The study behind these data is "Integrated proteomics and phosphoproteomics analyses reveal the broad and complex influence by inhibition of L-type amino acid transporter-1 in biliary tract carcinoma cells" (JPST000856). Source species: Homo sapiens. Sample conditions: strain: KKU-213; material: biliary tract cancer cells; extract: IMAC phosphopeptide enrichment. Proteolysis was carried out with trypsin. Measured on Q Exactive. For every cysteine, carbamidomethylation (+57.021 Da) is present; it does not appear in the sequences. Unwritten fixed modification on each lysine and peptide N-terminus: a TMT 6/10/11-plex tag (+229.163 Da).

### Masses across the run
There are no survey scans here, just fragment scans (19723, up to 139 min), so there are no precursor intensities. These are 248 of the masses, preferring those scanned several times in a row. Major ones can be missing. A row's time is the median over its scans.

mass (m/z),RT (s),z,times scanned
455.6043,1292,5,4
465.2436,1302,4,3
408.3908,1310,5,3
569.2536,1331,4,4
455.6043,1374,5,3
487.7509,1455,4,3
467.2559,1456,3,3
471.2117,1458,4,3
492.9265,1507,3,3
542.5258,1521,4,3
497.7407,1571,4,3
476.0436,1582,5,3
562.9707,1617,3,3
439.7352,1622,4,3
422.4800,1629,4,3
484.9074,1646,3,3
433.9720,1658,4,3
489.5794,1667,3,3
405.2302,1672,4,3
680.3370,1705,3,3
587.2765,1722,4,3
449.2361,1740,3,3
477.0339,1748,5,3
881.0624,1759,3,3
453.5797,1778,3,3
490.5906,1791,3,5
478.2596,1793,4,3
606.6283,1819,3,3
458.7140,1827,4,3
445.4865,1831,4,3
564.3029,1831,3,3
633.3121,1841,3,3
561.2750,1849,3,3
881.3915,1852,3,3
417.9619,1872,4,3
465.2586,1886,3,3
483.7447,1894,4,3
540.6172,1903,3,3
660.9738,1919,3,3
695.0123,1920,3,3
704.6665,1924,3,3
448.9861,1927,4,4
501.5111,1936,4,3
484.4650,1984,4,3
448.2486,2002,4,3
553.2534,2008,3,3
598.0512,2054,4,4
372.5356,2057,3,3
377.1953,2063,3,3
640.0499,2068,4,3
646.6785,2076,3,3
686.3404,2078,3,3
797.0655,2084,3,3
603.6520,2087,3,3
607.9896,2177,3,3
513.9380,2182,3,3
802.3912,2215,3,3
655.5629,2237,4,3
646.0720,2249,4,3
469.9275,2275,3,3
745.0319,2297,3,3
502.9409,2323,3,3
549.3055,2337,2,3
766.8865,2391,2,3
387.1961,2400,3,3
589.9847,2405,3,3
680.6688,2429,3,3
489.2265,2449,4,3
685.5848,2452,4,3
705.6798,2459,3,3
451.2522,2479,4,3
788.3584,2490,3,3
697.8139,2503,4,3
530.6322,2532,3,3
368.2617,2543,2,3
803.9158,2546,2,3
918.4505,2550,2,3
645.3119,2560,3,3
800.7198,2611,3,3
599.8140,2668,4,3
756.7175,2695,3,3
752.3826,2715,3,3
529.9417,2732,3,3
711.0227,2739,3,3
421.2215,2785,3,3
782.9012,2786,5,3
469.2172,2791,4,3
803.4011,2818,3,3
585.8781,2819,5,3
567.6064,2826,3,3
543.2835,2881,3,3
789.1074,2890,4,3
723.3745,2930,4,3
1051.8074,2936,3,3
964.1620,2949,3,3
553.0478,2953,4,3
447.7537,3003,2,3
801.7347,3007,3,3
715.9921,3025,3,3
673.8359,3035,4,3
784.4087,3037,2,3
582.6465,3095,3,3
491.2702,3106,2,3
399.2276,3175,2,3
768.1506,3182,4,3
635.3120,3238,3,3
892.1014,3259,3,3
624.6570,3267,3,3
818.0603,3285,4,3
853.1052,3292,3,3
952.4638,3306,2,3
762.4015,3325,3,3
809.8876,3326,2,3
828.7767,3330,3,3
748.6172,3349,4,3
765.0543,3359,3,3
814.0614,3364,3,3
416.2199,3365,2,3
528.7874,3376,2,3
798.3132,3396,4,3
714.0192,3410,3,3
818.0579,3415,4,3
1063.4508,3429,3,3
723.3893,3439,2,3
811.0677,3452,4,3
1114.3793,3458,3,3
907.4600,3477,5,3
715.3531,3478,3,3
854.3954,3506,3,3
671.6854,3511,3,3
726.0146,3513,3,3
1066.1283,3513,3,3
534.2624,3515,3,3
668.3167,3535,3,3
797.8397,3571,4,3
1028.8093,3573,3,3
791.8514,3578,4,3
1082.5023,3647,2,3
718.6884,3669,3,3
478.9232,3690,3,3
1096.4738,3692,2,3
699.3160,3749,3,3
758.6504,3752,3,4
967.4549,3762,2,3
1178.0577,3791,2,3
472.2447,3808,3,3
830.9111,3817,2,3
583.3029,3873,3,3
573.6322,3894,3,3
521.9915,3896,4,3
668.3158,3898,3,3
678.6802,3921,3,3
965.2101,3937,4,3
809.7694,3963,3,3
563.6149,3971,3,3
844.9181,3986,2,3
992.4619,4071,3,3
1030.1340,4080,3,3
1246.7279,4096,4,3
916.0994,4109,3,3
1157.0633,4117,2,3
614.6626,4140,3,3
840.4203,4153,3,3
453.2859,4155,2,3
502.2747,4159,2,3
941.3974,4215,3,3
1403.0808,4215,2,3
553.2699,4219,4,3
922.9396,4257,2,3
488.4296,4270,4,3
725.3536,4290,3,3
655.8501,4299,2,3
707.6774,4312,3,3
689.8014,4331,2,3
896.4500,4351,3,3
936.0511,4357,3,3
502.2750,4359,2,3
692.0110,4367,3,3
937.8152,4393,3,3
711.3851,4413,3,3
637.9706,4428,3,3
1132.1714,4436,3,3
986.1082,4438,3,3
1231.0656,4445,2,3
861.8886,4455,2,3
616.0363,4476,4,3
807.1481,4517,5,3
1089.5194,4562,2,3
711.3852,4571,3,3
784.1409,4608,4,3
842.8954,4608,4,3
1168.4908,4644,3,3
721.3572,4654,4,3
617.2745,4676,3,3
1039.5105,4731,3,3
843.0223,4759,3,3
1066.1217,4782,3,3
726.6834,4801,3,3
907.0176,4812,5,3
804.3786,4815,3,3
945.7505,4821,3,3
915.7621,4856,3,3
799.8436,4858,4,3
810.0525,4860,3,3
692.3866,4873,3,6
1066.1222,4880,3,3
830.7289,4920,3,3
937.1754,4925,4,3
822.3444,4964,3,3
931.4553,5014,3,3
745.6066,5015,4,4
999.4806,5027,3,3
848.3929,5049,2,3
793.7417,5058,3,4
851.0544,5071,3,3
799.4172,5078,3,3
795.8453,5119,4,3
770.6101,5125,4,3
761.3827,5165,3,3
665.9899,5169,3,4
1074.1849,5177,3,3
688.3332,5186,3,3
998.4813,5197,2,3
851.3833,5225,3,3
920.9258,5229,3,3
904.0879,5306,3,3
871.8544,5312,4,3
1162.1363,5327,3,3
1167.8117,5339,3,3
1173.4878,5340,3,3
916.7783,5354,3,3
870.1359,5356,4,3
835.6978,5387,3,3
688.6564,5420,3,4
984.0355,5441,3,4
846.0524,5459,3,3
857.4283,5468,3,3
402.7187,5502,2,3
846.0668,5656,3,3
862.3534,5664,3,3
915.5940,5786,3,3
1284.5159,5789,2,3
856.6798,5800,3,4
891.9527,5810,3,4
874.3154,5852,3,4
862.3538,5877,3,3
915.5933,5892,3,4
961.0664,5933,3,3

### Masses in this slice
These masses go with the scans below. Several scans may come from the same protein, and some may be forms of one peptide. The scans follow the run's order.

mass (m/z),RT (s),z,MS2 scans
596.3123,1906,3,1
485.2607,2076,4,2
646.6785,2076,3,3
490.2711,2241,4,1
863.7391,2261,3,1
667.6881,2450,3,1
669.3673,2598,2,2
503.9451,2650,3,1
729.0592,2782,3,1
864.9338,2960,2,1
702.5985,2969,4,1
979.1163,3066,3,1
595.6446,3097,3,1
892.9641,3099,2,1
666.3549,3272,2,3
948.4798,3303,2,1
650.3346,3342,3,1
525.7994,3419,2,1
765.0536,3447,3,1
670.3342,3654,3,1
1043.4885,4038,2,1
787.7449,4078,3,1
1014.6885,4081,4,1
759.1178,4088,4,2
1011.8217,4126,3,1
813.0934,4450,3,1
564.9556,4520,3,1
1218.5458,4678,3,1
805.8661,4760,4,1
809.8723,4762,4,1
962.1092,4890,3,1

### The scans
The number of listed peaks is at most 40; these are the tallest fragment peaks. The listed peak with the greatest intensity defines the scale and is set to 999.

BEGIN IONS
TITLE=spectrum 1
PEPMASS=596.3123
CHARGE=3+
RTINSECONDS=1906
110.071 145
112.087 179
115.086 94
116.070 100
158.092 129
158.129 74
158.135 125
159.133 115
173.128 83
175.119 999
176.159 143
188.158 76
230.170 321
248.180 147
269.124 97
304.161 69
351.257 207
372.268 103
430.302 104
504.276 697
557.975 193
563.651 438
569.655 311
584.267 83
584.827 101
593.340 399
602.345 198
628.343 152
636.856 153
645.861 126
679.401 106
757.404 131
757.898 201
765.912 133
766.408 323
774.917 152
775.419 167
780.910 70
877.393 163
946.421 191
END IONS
Fragment assignments: 175.119 (y1), 304.161 (y2), 504.276 (y4), 877.393 (y8), 372.268 (b2^2), 158.092 (y1-17), 946.421 (y9-98), 593.340 (b7-98^2), 636.856 (b8-98^2), 563.651 (prec-98^3), 112.087 (R-17 immonium), 230.170 (cleaved tag)
Call: KRS(+79.97)GNSDSIER
Assignment confidence: 0.60
Other contenders: KRSGNS(+79.97)DSIER - 0.35
Too few site-determining ions to place the modification firmly.
Protein: Aprataxin (APTX, Q7Z2E3)

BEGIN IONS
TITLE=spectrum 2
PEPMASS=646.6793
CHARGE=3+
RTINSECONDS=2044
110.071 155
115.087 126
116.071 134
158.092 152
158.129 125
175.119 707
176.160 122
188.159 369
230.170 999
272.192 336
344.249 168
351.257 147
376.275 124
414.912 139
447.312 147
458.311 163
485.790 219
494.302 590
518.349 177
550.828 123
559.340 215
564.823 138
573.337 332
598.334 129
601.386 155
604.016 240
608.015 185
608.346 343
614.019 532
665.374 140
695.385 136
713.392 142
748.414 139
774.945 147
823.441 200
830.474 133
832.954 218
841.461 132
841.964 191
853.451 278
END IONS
Fragment assignments: 175.119 (y1), 494.302 (b4^2), 573.337 (b6^2), 158.092 (y1-17), 598.334 (y6-98), 695.385 (y7-98), 853.451 (y9-98), 485.790 (b4-17^2), 564.823 (b6-17^2), 748.414 (b10-98^2), 614.019 (prec-98^3), 230.170 (cleaved tag)
Call: KREDSAPPSS(+79.97)VAR
Assignment confidence: 0.60
Other contenders: KREDSAPPS(+79.97)SVAR - 0.25
Too few site-determining ions to place the modification firmly.
Protein: GTP-binding protein 4 (GTPBP4, Q9BZE4)

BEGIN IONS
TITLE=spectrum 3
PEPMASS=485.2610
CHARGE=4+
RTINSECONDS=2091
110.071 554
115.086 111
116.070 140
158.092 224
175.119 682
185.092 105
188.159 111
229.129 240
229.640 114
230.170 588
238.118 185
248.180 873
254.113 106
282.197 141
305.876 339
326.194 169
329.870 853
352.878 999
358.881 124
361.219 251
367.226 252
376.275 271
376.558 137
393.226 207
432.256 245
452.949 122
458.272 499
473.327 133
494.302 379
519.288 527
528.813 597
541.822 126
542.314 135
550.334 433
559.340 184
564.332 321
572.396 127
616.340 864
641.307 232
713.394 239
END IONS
Fragment assignments: 175.119 (y1), 432.256 (y4), 519.288 (y5), 616.340 (y6), 713.394 (y7), 494.302 (b4^2), 329.870 (b4^3), 158.092 (y1-17), 229.129 (y2-17), 528.813 (b5-98^2), 564.332 (b6-98^2), 230.170 (cleaved tag)
Call: KREDS(+79.97)APPSSVAR
Assignment confidence: 0.99
Protein: GTP-binding protein 4 (GTPBP4, Q9BZE4)

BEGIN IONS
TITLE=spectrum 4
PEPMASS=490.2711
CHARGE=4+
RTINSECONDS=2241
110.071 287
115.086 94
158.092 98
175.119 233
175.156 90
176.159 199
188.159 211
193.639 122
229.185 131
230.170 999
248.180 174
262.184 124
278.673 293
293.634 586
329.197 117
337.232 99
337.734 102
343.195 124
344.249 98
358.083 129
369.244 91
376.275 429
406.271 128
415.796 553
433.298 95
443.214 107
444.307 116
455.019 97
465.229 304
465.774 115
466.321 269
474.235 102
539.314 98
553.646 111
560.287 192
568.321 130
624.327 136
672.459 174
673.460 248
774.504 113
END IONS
Fragment assignments: 376.275 (y1), 415.796 (y3^2), 466.321 (y4^2), 193.639 (b1^2), 278.673 (b3-98^2), 343.195 (b4-98^2), 465.229 (b6-98^2), 465.774 (prec-98^4), 230.170 (cleaved tag)
Call: RTS(+79.97)EEDTPKK
Assignment confidence: 0.80
Other contenders: RT(+79.97)SEEDTPKK - 0.20
Too few site-determining ions to place the modification firmly.
Protein: Inhibitor of growth protein 5 (ING5, Q8WYH8)

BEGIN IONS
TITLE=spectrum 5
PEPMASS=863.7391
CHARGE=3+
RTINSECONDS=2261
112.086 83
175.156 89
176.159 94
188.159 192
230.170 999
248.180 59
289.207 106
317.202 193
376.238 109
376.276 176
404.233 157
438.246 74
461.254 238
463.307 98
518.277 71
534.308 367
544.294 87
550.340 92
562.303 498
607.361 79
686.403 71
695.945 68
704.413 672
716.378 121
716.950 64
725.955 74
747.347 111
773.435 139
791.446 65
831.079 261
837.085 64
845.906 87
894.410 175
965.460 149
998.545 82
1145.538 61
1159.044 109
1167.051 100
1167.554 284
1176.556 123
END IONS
Fragment assignments: 376.276 (y1), 463.307 (y2), 550.340 (y3), 607.361 (y4), 704.413 (y5), 317.202 (b1), 404.233 (b2), 461.254 (b3), 562.303 (b4), 716.378 (b6), 747.347 (b13^2), 686.403 (y5-18), 773.435 (y6-98), 998.545 (y8-98), 965.460 (y17-98^2), 544.294 (b4-18), 894.410 (b16-98^2), 289.207 (a1), 376.238 (a2), 534.308 (a4), 831.079 (prec-98^3), 112.086 (R-17 immonium), 230.170 (cleaved tag)
Call: SSGTPGCSSGTERPQS(+79.97)PGSSK
Assignment confidence: 0.98
Protein: Fanconi anemia group M protein (FANCM, Q8IYD8)

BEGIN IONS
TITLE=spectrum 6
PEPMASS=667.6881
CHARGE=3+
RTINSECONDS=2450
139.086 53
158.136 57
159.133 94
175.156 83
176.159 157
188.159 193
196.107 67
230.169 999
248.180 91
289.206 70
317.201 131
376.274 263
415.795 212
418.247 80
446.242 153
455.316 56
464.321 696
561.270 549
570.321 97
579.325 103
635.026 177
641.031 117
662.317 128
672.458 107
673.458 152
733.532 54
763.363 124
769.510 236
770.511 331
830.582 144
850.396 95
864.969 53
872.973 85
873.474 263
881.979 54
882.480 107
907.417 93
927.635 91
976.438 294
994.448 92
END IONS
Fragment assignments: 376.274 (y1), 733.532 (y2), 830.582 (y3), 415.795 (y3^2), 927.635 (y4), 464.321 (y4^2), 317.201 (b1), 446.242 (b2), 561.270 (b3), 662.317 (b4), 763.363 (b5), 850.396 (b6), 907.417 (b7), 976.438 (b8-98), 289.206 (a1), 418.247 (a2), 635.026 (prec-98^3), 455.316 (internal PK), 230.169 (cleaved tag)
Call: SEDTTSGS(+79.97)PPKK
Assignment confidence: 0.99
Protein: Apoptosis inhibitor 5 (API5, Q9BZZ5)

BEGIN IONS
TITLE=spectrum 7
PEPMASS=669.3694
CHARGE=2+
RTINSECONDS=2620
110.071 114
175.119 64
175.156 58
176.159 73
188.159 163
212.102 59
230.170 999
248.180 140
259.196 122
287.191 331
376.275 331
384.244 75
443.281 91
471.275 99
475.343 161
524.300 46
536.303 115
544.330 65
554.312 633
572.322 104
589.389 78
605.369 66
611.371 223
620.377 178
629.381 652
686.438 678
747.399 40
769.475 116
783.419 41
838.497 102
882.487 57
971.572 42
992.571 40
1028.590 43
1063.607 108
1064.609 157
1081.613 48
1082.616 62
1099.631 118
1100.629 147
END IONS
Fragment assignments: 376.275 (y1), 475.343 (y2), 589.389 (y3), 686.438 (y4), 287.191 (b1), 384.244 (b2), 471.275 (b3), 769.475 (y5-98), 554.312 (b4-98), 259.196 (a1), 443.281 (a3), 620.377 (prec-98^2), 212.102 (internal PN), 230.170 (cleaved tag)
Call: GPST(+79.97)PNVK
Assignment confidence: 0.90
Protein: a variant or close relative of Ubiquitin carboxyl-terminal hydrolase 15 (USP15, Q9Y4E8)

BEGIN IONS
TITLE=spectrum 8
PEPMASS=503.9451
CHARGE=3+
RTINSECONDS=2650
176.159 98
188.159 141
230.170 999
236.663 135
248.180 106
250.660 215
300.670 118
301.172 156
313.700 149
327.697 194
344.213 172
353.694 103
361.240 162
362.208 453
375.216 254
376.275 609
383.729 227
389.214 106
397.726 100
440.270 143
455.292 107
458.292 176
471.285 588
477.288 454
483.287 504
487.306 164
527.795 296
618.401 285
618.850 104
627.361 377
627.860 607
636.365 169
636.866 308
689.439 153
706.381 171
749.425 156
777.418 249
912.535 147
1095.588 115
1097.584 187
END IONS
Fragment assignments: 376.275 (y1), 618.401 (y3), 689.439 (y4), 344.213 (b1), 250.660 (b2^2), 327.697 (b4^2), 487.306 (y2-18), 912.535 (y7-98), 483.287 (b2-17), 362.208 (b5-98^2), 397.726 (b6-98^2), 471.285 (prec-98^3), 230.170 (cleaved tag)
Call: NRPGS(+79.97)ALEK
Assignment confidence: 0.99
Protein: Cytochrome b-c1 complex subunit 1, mitochondrial (UQCRC1, P31930)

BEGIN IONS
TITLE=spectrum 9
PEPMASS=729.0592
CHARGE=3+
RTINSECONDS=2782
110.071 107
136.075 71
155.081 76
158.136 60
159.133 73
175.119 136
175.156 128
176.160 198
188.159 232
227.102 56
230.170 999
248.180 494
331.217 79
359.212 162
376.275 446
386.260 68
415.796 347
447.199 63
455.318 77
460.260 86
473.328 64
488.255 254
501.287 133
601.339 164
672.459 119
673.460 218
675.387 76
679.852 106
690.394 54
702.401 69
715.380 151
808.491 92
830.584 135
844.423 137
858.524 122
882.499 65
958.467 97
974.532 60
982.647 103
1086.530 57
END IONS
Fragment assignments: 376.275 (y1), 830.584 (y3), 415.796 (y3^2), 359.212 (b1), 488.255 (b2), 601.339 (b3), 715.380 (b4), 844.423 (b5), 958.467 (b6), 1086.530 (b7), 331.217 (a1), 460.260 (a2), 230.170 (cleaved tag)
Call: EELNENQST(+79.97)PKK picked at isotope +1
Assignment confidence: 0.75
Other contenders: EELNENQS(+79.97)TPKK picked at isotope +1 - 0.25
Too few site-determining ions to place the modification firmly.
Protein: Serine/threonine-protein kinase TAO1 (TAOK1, Q7L7X3)

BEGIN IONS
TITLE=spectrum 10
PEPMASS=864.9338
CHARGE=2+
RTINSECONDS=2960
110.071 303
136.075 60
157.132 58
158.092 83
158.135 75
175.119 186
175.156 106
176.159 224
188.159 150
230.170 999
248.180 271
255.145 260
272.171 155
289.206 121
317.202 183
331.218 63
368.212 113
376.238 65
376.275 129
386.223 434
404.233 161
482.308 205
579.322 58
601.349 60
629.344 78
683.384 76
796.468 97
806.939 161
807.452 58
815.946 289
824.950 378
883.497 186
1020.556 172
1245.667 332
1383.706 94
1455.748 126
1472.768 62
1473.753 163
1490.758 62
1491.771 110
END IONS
Fragment assignments: 175.119 (y1), 272.171 (y2), 482.308 (y4), 683.384 (y6), 796.468 (y7), 883.497 (y8), 1020.556 (y9), 1245.667 (y11), 317.202 (b1), 158.092 (y1-17), 255.145 (y2-17), 579.322 (y5-17), 386.223 (b2-98), 289.206 (a1), 815.946 (prec-98^2), 110.071 (H immonium), 230.170 (cleaved tag)
Call: SS(+79.97)PQHSLSNPLPR
Assignment confidence: 0.98
Protein: Serine/threonine-protein kinase tousled-like 2 (TLK2, Q86UE8)

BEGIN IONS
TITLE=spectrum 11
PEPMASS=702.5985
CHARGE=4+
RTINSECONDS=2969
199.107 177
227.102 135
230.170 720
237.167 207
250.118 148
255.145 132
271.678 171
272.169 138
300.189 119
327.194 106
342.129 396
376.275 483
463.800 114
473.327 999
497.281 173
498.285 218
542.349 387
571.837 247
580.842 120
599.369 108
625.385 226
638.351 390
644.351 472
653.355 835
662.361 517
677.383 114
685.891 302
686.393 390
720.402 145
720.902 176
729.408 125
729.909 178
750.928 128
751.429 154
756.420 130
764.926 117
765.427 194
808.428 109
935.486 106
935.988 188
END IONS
Fragment assignments: 376.275 (y1), 473.327 (y2), 237.167 (y2^2), 542.349 (y3-98), 271.678 (y3-98^2), 463.800 (b4-98^2), 571.837 (b6-98^2), 685.891 (b8-98^2), 729.408 (b9-98^2), 764.926 (b10-98^2), 935.486 (b13-98^2), 342.129 (internal PED), 230.170 (cleaved tag), 686.393 (b8-98^2+i), 729.909 (b9-98^2+i), 765.427 (b10-98^2+i), 935.988 (b13-98^2+i)
Call: RKNS(+79.97)TDLDSAPEDPTS(+79.97)PK picked at isotope +2
Assignment confidence: 0.80
Other contenders: RKNST(+79.97)DLDSAPEDPTS(+79.97)PK picked at isotope +2 - 0.05
Too few site-determining ions to place the modification firmly.
Protein: Protein capicua homolog (CIC, Q96RK0)

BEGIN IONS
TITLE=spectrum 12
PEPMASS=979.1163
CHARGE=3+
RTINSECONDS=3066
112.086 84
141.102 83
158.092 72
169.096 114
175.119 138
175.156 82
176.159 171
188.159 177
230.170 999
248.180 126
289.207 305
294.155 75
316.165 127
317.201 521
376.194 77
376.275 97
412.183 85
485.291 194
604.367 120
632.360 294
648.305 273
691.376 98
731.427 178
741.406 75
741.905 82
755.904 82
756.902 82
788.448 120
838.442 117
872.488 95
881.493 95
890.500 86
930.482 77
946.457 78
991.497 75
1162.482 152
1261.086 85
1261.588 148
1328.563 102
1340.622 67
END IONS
Fragment assignments: 175.119 (y1), 376.194 (y4), 648.305 (y7), 1162.482 (y11), 317.201 (b1), 485.291 (b3), 632.360 (b4), 731.427 (b5), 788.448 (b6), 691.376 (b12^2), 158.092 (y1-17), 1328.563 (y13-98), 1261.086 (y25-98^2), 838.442 (b15-98^2), 289.207 (a1), 604.367 (a4), 946.457 (prec-98^3), 141.102 (internal PA-28), 169.096 (internal PA), 316.165 (internal PAF), 412.183 (internal PGEQ), 112.086 (R-17 immonium), 230.170 (cleaved tag), 1261.588 (y25-98^2+i)
Call: SPAFVGPGRPGEQPS(+79.97)PCQEGSQGGSR
Assignment confidence: 0.90
Protein: Protein capicua homolog (CIC, Q96RK0)

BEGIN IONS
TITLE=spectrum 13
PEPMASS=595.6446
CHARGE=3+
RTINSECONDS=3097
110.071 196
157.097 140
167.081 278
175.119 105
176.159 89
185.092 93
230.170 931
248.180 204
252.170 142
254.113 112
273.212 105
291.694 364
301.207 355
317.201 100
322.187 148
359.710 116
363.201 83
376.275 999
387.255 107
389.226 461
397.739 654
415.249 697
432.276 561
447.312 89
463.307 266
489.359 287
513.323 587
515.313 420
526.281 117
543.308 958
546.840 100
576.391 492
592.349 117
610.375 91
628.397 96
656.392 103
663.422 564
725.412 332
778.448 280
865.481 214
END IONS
Fragment assignments: 376.275 (y1), 489.359 (y2), 576.391 (y3), 663.422 (y4), 301.207 (b1), 415.249 (b2), 543.308 (b3), 656.392 (b4), 526.281 (b3-17), 725.412 (b5-98), 273.212 (a1), 387.255 (a2), 515.313 (a3), 628.397 (a4), 157.097 (internal PS-28), 167.081 (internal PS-18), 185.092 (internal PS), 230.170 (cleaved tag)
Call: ANQIS(+79.97)PSNSSLK picked at isotope +1
Assignment confidence: 0.50
Other contenders: ANQISPS(+79.97)N(+0.98)SSLK - 0.40
Protein: B-cell CLL/lymphoma 9-like protein (BCL9L, Q86UU0)

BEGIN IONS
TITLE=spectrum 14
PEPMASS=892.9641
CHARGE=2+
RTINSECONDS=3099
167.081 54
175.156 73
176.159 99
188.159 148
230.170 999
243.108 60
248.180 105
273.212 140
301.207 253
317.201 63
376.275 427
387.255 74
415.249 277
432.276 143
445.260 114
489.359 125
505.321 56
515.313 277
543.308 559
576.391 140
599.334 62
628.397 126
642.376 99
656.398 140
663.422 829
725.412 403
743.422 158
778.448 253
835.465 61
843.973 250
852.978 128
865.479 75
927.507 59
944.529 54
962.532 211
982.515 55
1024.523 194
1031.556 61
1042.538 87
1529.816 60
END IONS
Fragment assignments: 376.275 (y1), 489.359 (y2), 576.391 (y3), 301.207 (b1), 415.249 (b2), 543.308 (b3), 656.398 (b4), 743.422 (b5), 927.507 (b7), 1042.538 (b8), 944.529 (y7-98), 1031.556 (y8-98), 725.412 (b5-18), 1024.523 (b8-18), 273.212 (a1), 387.255 (a2), 515.313 (a3), 628.397 (a4), 843.973 (prec-98^2), 243.108 (internal NQ), 230.170 (cleaved tag)
Call: ANQISPSN(+0.98)S(+79.97)SLK
Assignment confidence: 0.90
Protein: B-cell CLL/lymphoma 9-like protein (BCL9L, Q86UU0)

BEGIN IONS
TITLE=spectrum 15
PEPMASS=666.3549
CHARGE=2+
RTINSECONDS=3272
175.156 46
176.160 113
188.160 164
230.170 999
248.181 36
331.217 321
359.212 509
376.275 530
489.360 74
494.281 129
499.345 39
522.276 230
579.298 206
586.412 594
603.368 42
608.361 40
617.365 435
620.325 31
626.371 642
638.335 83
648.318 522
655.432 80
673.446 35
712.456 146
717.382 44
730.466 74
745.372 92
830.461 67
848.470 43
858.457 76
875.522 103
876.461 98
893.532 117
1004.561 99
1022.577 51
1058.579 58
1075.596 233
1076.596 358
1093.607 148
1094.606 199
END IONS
Fragment assignments: 376.275 (y1), 489.360 (y2), 586.412 (y3), 359.212 (b1), 522.276 (b2), 579.298 (b3), 655.432 (y4-98), 712.456 (y5-98), 875.522 (y6-98), 648.318 (b4-98), 745.372 (b5-98), 858.457 (b6-98), 331.217 (a1), 494.281 (a2), 617.365 (prec-98^2), 230.170 (cleaved tag)
Call: EYGS(+79.97)PLK
Assignment confidence: 0.99
Protein: Cyclin-dependent kinase 11B (CDK11B, P21127) (or a close relative)

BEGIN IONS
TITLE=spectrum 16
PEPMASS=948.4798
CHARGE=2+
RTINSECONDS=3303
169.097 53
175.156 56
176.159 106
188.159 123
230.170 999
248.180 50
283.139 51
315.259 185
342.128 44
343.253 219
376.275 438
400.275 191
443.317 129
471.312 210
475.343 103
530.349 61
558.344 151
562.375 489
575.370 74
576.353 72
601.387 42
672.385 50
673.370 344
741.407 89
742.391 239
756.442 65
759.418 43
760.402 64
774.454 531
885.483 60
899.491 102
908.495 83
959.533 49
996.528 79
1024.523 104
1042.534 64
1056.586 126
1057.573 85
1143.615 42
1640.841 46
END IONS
Fragment assignments: none
Call: not identified

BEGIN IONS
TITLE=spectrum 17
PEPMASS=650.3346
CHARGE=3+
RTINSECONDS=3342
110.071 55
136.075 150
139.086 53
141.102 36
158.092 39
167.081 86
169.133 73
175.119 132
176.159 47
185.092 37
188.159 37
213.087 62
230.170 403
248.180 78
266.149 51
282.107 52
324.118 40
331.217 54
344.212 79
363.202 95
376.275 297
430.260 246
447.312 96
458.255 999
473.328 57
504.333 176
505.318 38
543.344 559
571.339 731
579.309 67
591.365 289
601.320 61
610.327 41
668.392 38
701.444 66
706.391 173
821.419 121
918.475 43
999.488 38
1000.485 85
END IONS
Fragment assignments: none
Call: unidentified

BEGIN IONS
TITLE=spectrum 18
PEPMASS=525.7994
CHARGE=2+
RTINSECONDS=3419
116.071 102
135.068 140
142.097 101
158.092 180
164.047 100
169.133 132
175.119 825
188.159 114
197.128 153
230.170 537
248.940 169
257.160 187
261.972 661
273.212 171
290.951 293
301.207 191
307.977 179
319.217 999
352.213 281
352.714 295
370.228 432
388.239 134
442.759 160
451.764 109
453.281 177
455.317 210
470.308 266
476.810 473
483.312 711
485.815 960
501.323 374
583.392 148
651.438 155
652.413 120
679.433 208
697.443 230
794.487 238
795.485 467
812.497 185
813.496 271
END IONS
Fragment assignments: 175.119 (y1), 470.308 (y4), 583.392 (y5), 301.207 (b1), 158.092 (y1-17), 257.160 (y2-17), 453.281 (y4-17), 652.413 (y6-98), 370.228 (b2-98), 483.312 (b3-98), 679.433 (b5-98), 273.212 (a1), 476.810 (prec-98^2), 230.170 (cleaved tag)
Call: AS(+79.97)LPVVR
Assignment confidence: 0.99
Protein: Sickle tail protein homolog (KIAA1217, Q5T5P2)

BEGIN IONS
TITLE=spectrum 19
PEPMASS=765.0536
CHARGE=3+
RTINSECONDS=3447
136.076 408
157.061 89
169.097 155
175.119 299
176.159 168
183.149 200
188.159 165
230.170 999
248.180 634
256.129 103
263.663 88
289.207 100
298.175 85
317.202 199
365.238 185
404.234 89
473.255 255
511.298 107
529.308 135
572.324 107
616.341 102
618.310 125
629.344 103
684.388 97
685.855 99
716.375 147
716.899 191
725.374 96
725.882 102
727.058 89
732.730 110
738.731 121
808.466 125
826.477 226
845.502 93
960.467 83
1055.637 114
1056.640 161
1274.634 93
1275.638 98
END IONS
Fragment assignments: none
Call: no confident match

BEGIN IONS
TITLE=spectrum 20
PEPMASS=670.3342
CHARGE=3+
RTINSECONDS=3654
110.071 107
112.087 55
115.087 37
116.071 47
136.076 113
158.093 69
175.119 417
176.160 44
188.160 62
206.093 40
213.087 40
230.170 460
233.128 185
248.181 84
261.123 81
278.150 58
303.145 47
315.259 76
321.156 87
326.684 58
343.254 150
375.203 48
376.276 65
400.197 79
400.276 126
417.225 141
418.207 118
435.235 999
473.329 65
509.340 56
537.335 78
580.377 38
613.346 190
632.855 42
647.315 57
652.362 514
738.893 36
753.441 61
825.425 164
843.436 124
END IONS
Fragment assignments: 175.119 (y1), 435.235 (y3), 647.315 (y5), 343.254 (b1), 400.276 (b2), 537.335 (b3), 652.362 (b4), 326.684 (b4^2), 158.093 (y1-17), 321.156 (y2-17), 417.225 (y3-18), 418.207 (y3-17), 843.436 (y7-98), 632.855 (b9-98^2), 738.893 (b11-98^2), 315.259 (a1), 509.340 (a3), 213.087 (internal DP), 233.128 (internal PY-28), 261.123 (internal PY), 110.071 (H immonium), 112.087 (R-17 immonium), 136.076 (Y immonium), 230.170 (cleaved tag)
Call: LGHDPYRLT(+79.97)PDPYR
Assignment confidence: 0.99
Protein: Protein SON (SON, P18583)

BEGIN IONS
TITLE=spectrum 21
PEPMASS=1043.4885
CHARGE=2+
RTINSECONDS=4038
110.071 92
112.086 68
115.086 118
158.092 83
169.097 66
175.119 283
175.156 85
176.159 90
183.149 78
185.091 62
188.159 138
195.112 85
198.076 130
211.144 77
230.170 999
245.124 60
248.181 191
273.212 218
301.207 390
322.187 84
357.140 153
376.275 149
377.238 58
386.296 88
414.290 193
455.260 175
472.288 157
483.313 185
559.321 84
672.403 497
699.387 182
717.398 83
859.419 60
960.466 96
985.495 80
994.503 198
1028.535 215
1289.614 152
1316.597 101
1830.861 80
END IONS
Fragment assignments: 175.119 (y1), 472.288 (y4), 559.321 (y5), 672.403 (y6), 1028.535 (y10), 1289.614 (y12), 301.207 (b1), 414.290 (b2), 158.092 (y1-17), 245.124 (y2-17), 455.260 (y4-17), 483.313 (b3-98), 699.387 (b5-98), 859.419 (b6-98), 960.466 (b7-98), 1316.597 (b11-98), 273.212 (a1), 386.296 (a2), 994.503 (prec-98^2), 183.149 (internal PL-28), 185.091 (internal PS), 211.144 (internal PL), 357.140 (internal PSGD), 112.086 (R-17 immonium), 230.170 (cleaved tag)
Call: ALS(+79.97)TDCTPSGDLSPLSR
Assignment confidence: 0.85
Other contenders: ALST(+79.97)DCTPSGDLSPLSR - 0.10
Too few site-determining ions to place the modification firmly.
Protein: Arf-GAP with GTPase, ANK repeat and PH domain-containing protein 2 (AGAP2, Q99490)

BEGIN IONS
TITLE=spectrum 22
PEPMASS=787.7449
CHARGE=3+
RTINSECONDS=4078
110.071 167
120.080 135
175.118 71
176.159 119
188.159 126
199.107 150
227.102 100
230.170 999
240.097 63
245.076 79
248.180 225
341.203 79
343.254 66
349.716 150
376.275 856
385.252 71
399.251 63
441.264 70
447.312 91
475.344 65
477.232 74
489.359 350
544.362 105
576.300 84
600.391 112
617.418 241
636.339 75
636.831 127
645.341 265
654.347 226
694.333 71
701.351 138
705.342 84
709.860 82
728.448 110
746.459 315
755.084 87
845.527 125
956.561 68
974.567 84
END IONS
Fragment assignments: 376.275 (y1), 489.359 (y2), 617.418 (y3), 746.459 (y4), 845.527 (y5), 974.567 (y6), 694.333 (b9^2), 600.391 (y3-17), 728.448 (y4-18), 956.561 (y6-18), 349.716 (b4-98^2), 399.251 (b5-98^2), 645.341 (b9-98^2), 709.860 (b10-98^2), 755.084 (prec-98^3), 245.076 (internal ED), 477.232 (internal VTFE), 120.080 (F immonium), 230.170 (cleaved tag)
Call: RRSS(+79.97)VTFEDEVEQIK
Assignment confidence: 0.60
Other contenders: RRS(+79.97)SVTFEDEVEQIK - 0.40
Too few site-determining ions to place the modification firmly.
Protein: G-protein coupled receptor 161 (GPR161, Q8N6U8)

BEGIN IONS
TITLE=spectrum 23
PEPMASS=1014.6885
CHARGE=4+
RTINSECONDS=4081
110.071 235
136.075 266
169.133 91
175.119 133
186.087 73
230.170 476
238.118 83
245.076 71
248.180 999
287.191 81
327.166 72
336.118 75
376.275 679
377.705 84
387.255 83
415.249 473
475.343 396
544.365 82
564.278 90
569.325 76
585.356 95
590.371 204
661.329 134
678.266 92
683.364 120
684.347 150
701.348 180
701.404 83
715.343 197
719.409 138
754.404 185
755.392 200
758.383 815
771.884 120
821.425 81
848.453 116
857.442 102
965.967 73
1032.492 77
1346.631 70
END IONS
Fragment assignments: none
Call: no confident match

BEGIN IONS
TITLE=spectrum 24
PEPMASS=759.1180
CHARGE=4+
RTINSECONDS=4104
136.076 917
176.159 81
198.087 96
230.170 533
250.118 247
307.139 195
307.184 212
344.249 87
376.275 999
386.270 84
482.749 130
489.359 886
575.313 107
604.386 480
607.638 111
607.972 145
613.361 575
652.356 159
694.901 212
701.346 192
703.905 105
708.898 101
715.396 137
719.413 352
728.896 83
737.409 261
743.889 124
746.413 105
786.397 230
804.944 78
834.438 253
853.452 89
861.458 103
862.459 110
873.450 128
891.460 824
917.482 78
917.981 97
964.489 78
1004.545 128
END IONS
Fragment assignments: 376.275 (y1), 489.359 (y2), 604.386 (y3), 719.413 (y4), 834.438 (y5), 891.460 (y6), 1004.545 (y7), 386.270 (b1), 964.489 (b6), 482.749 (b6^2), 701.346 (b11^2), 786.397 (b13^2), 873.450 (y6-18), 613.361 (b4-98), 307.184 (b4-98^2), 652.356 (b11-98^2), 708.898 (b12-98^2), 737.409 (b13-98^2), 136.076 (Y immonium), 230.170 (cleaved tag)
Call: RGTS(+79.97)PRPPEGGLGYS(+79.97)QLGDDDLK
Assignment confidence: 0.65
Other contenders: RGTS(+79.97)PRPPEGGLGY(+79.97)SQLGDDDLK - 0.30
Too few site-determining ions to place the modification firmly.
Protein: Cyclin-dependent kinase 11B (CDK11B, P21127) (or a close relative)

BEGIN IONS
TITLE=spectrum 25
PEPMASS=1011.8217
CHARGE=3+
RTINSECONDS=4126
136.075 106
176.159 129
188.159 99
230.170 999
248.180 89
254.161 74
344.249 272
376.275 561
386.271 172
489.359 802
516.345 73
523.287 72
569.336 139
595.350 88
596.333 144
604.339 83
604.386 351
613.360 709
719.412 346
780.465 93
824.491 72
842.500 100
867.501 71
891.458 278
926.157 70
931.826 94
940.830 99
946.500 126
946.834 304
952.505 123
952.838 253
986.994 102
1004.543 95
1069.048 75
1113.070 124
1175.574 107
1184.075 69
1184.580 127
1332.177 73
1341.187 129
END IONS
Fragment assignments: 376.275 (y1), 489.359 (y2), 604.386 (y3), 719.412 (y4), 891.458 (y6), 1004.543 (y7), 386.271 (b1), 604.339 (b9^2), 613.360 (b4-18), 867.501 (b6-17), 516.345 (a3), 254.161 (internal PR), 136.075 (Y immonium), 230.170 (cleaved tag)
Call: RGTSPRPPEGGLGY(+79.97)S(+79.97)QLGDDDLK
Assignment confidence: 0.80
Other contenders: RGTS(+79.97)PRPPEGGLGYS(+79.97)QLGDDDLK - 0.10; none of these - 0.10
Too few site-determining ions to place the modification firmly.
Protein: Cyclin-dependent kinase 11B (CDK11B, P21127) (or a close relative)

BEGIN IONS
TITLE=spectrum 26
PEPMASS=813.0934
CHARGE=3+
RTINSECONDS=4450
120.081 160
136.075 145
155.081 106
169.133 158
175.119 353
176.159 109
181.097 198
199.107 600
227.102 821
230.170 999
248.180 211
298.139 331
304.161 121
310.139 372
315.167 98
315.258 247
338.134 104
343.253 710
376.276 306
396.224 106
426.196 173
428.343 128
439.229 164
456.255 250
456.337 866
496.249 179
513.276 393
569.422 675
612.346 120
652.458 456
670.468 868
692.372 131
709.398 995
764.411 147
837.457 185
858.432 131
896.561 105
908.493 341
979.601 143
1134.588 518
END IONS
Fragment assignments: 175.119 (y1), 456.255 (y4), 513.276 (y5), 612.346 (y6), 709.398 (y7), 837.457 (y8), 908.493 (y9), 1134.588 (y11), 343.253 (b1), 456.337 (b2), 569.422 (b3), 670.468 (b4), 896.561 (b6), 439.229 (y4-17), 496.249 (y5-17), 692.372 (y7-17), 652.458 (b4-18), 979.601 (b7-98), 315.258 (a1), 428.343 (a2), 155.081 (internal GP), 181.097 (internal TP-18), 199.107 (internal TP), 227.102 (internal PE), 298.139 (internal PEA), 396.224 (internal AQPV), 426.196 (internal PEAQ), 230.170 (cleaved tag)
Call: LIITPET(+79.97)PEPEAQPVGPPSR
Assignment confidence: 0.99
Protein: Inositol-trisphosphate 3-kinase C (ITPKC, Q96DU7)

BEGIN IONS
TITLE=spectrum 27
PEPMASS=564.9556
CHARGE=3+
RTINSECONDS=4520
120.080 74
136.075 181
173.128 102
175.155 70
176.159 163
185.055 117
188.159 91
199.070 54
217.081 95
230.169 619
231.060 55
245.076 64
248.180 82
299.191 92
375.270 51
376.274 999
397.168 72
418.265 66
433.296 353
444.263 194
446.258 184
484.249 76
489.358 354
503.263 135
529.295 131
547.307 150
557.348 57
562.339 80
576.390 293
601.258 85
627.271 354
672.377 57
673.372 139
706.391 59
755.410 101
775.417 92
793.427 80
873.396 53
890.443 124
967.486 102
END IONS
Fragment assignments: 376.274 (y1), 489.358 (y2), 576.390 (y3), 397.168 (b1), 873.396 (b5), 446.258 (b2-98), 547.307 (b3-98), 627.271 (b3-18), 775.417 (b5-98), 890.443 (b6-98), 199.070 (internal ES-18), 217.081 (internal ES), 231.060 (internal DD), 245.076 (internal DE), 120.080 (F immonium), 230.169 (cleaved tag)
Call: S(+79.97)FTLDDESLK
Assignment confidence: 0.98
Protein: Proline and serine-rich protein 2 (PROSER2, Q86WR7)

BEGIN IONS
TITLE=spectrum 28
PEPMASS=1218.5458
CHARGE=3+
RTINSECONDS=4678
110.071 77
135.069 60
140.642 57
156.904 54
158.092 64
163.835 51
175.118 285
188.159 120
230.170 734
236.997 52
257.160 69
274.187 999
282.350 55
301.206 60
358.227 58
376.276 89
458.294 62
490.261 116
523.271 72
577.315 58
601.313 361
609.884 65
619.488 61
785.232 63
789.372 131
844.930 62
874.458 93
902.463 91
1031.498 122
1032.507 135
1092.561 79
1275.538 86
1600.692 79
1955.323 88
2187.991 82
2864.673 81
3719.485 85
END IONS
Fragment assignments: 175.118 (y1), 274.187 (y2), 490.261 (y4), 301.206 (b1), 358.227 (b2), 601.313 (b4), 789.372 (b6), 902.463 (b7), 1031.498 (b8), 1092.561 (b16^2), 158.092 (y1-17), 257.160 (y2-17), 458.294 (a3), 874.458 (a7), 110.071 (H immonium), 230.170 (cleaved tag), 1032.507 (b8+i)
Call: AGQDMGLEHGFEKPLDS(+79.97)AMS(+79.97)AEEDTDVR
Assignment confidence: 0.85
Other contenders: none of these - 0.15
Protein: M-phase phosphoprotein 8 (MPHOSPH8, Q99549)

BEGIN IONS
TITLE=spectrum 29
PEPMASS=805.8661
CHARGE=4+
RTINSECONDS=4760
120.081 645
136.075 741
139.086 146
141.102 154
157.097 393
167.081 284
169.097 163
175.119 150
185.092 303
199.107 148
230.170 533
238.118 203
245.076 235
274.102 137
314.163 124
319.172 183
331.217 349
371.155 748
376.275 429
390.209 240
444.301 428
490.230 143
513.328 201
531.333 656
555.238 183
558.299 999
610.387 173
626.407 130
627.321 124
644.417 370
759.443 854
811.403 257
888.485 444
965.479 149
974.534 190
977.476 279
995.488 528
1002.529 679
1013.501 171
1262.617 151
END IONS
Fragment assignments: 175.119 (y1), 319.172 (y3), 390.209 (y4), 558.299 (y6), 331.217 (b1), 444.301 (b2), 531.333 (b3), 644.417 (b4), 759.443 (b5), 888.485 (b6), 1002.529 (b7), 1262.617 (b9), 627.321 (y7-98), 314.163 (y7-98^2), 811.403 (y9-98), 995.488 (y11-98), 513.328 (b3-18), 626.407 (b4-18), 974.534 (a7), 141.102 (internal PA-28), 157.097 (internal PS-28), 167.081 (internal PS-18), 169.097 (internal PA), 185.092 (internal PS), 199.107 (internal PT), 245.076 (internal DE), 274.102 (internal TGD), 371.155 (internal PTGD), 555.238 (internal PSPTGD), 120.081 (F immonium), 136.075 (Y immonium), 230.170 (cleaved tag)
Call: TISIDENMEPSPTGDFYPSPSS(+79.97)PAAGSR picked at isotope +1
Assignment confidence: 0.98
Protein: Nuclear factor 1 B-type (NFIB, O00712)

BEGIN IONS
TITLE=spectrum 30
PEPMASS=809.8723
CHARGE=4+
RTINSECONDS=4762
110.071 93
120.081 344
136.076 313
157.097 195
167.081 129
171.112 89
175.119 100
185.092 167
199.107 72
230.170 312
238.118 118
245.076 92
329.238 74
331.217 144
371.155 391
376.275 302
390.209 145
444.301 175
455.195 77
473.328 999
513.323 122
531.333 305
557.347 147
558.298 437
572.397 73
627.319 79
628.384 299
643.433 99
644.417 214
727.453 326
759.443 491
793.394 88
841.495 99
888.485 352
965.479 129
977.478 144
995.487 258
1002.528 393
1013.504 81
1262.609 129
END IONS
Fragment assignments: 175.119 (y1), 390.209 (y4), 558.298 (y6), 455.195 (y9^2), 331.217 (b1), 444.301 (b2), 531.333 (b3), 644.417 (b4), 759.443 (b5), 888.485 (b6), 1002.528 (b7), 627.319 (y7-98), 995.487 (y11-98), 513.323 (b3-18), 157.097 (internal PS-28), 167.081 (internal PS-18), 171.112 (internal PT-28), 185.092 (internal PS), 199.107 (internal PT), 245.076 (internal DE), 371.155 (internal PTGD), 120.081 (F immonium), 136.076 (Y immonium), 230.170 (cleaved tag)
Call: TISIDENM(+15.99)EPSPTGDFYPSPSS(+79.97)PAAGSR picked at isotope +1
Assignment confidence: 0.75
Other contenders: TISIDENM(+15.99)EPS(+79.97)PTGDFYPSPSSPAAGSR picked at isotope +1 - 0.05; none of these - 0.20
Too few site-determining ions to place the modification firmly.
Protein: Nuclear factor 1 B-type (NFIB, O00712)

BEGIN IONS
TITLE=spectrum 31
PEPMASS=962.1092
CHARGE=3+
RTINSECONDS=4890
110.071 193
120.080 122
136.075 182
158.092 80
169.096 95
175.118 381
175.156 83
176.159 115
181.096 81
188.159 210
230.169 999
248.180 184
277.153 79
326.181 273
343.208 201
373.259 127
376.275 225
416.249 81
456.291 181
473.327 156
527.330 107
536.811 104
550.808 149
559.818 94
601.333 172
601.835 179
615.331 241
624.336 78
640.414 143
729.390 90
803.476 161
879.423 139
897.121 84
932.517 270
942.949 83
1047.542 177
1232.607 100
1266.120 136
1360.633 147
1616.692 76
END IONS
Fragment assignments: 175.118 (y1), 343.208 (y3), 456.291 (y4), 527.330 (y5), 640.414 (y6), 803.476 (y7), 932.517 (y8), 1047.542 (y9), 416.249 (b1), 158.092 (y1-17), 326.181 (y3-17), 1360.633 (y12-98), 550.808 (b5-98^2), 615.331 (b6-98^2), 729.390 (b8-98^2), 169.096 (internal PA), 277.153 (internal YL), 136.075 (Y immonium), 230.169 (cleaved tag)
Call: WKS(+79.97)EEEVES(+79.97)DDEYLALPAR
Assignment confidence: 0.99
Protein: Centrosomal protein of 68 kDa (CEP68, Q76N32)

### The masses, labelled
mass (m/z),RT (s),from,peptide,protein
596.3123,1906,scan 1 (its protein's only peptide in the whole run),KRS(+79.97)GNSDSIER (site uncertain),APTX (rests on one peptide)
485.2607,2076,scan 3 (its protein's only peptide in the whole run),KREDS(+79.97)APPSSVAR,GTPBP4 (rests on one peptide)
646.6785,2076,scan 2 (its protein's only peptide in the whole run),KREDSAPPSS(+79.97)VAR (site uncertain),GTPBP4 (rests on one peptide)
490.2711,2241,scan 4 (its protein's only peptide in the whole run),RTS(+79.97)EEDTPKK (site uncertain),ING5 (rests on one peptide)
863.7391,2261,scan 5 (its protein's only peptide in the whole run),SSGTPGCSSGTERPQS(+79.97)PGSSK,FANCM (rests on one peptide)
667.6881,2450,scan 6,SEDTTSGS(+79.97)PPKK,API5
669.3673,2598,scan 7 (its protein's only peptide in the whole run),GPST(+79.97)PNVK,a variant or close relative of USP15 (rests on one peptide)
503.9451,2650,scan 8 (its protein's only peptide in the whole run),NRPGS(+79.97)ALEK,UQCRC1 (rests on one peptide)
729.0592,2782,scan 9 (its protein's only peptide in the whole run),EELNENQST(+79.97)PKK picked at isotope +1 (site uncertain),TAOK1 (rests on one peptide)
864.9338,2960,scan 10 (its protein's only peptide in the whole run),SS(+79.97)PQHSLSNPLPR,TLK2 (rests on one peptide)
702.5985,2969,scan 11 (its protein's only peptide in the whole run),RKNS(+79.97)TDLDSAPEDPTS(+79.97)PK picked at isotope +2 (site uncertain),CIC (rests on one peptide)
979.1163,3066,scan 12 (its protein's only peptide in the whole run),SPAFVGPGRPGEQPS(+79.97)PCQEGSQGGSR,CIC (rests on one peptide)
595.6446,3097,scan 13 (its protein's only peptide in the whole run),ANQIS(+79.97)PSNSSLK picked at isotope +1 (modification uncertain),BCL9L (rests on one peptide)
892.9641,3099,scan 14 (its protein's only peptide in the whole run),ANQISPSN(+0.98)S(+79.97)SLK,BCL9L (rests on one peptide)
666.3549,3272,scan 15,EYGS(+79.97)PLK,CDK11B (or a close relative)
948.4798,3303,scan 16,not assigned,-
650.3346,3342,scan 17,not assigned,-
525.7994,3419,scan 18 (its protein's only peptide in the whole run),AS(+79.97)LPVVR,KIAA1217 (rests on one peptide)
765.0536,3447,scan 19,not assigned,-
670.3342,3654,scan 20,LGHDPYRLT(+79.97)PDPYR,SON
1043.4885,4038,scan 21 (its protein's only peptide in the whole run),ALS(+79.97)TDCTPSGDLSPLSR (site uncertain),AGAP2 (rests on one peptide)
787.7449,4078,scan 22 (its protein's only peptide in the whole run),RRSS(+79.97)VTFEDEVEQIK (site uncertain),GPR161 (rests on one peptide)
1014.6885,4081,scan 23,not assigned,-
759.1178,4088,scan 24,RGTS(+79.97)PRPPEGGLGYS(+79.97)QLGDDDLK (site uncertain),CDK11B (or a close relative)
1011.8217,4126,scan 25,RGTSPRPPEGGLGY(+79.97)S(+79.97)QLGDDDLK (site uncertain),CDK11B (or a close relative)
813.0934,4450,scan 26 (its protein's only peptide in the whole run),LIITPET(+79.97)PEPEAQPVGPPSR,ITPKC (rests on one peptide)
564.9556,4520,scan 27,S(+79.97)FTLDDESLK,PROSER2
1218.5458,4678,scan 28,AGQDMGLEHGFEKPLDS(+79.97)AMS(+79.97)AEEDTDVR,MPHOSPH8
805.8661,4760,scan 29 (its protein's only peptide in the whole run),TISIDENMEPSPTGDFYPSPSS(+79.97)PAAGSR picked at isotope +1,NFIB (rests on one peptide)
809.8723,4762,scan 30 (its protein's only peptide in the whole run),TISIDENM(+15.99)EPSPTGDFYPSPSS(+79.97)PAAGSR picked at isotope +1 (site uncertain),NFIB (rests on one peptide)
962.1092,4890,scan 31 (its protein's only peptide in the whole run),WKS(+79.97)EEEVES(+79.97)DDEYLALPAR,CEP68 (rests on one peptide)

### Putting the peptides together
- Scans 11 and 12: 2 peptides of Protein capicua homolog (CIC, Q96RK0). These scans cover residues 428-453 and 2303-2320 of its 2517 residues.
- Scans 15, 24 and 25: 2 peptides of Cyclin-dependent kinase 11B (CDK11B, P21127). These scans cover residues 586-592 and 749-771 of its 795 residues. Each could also come from a close relative.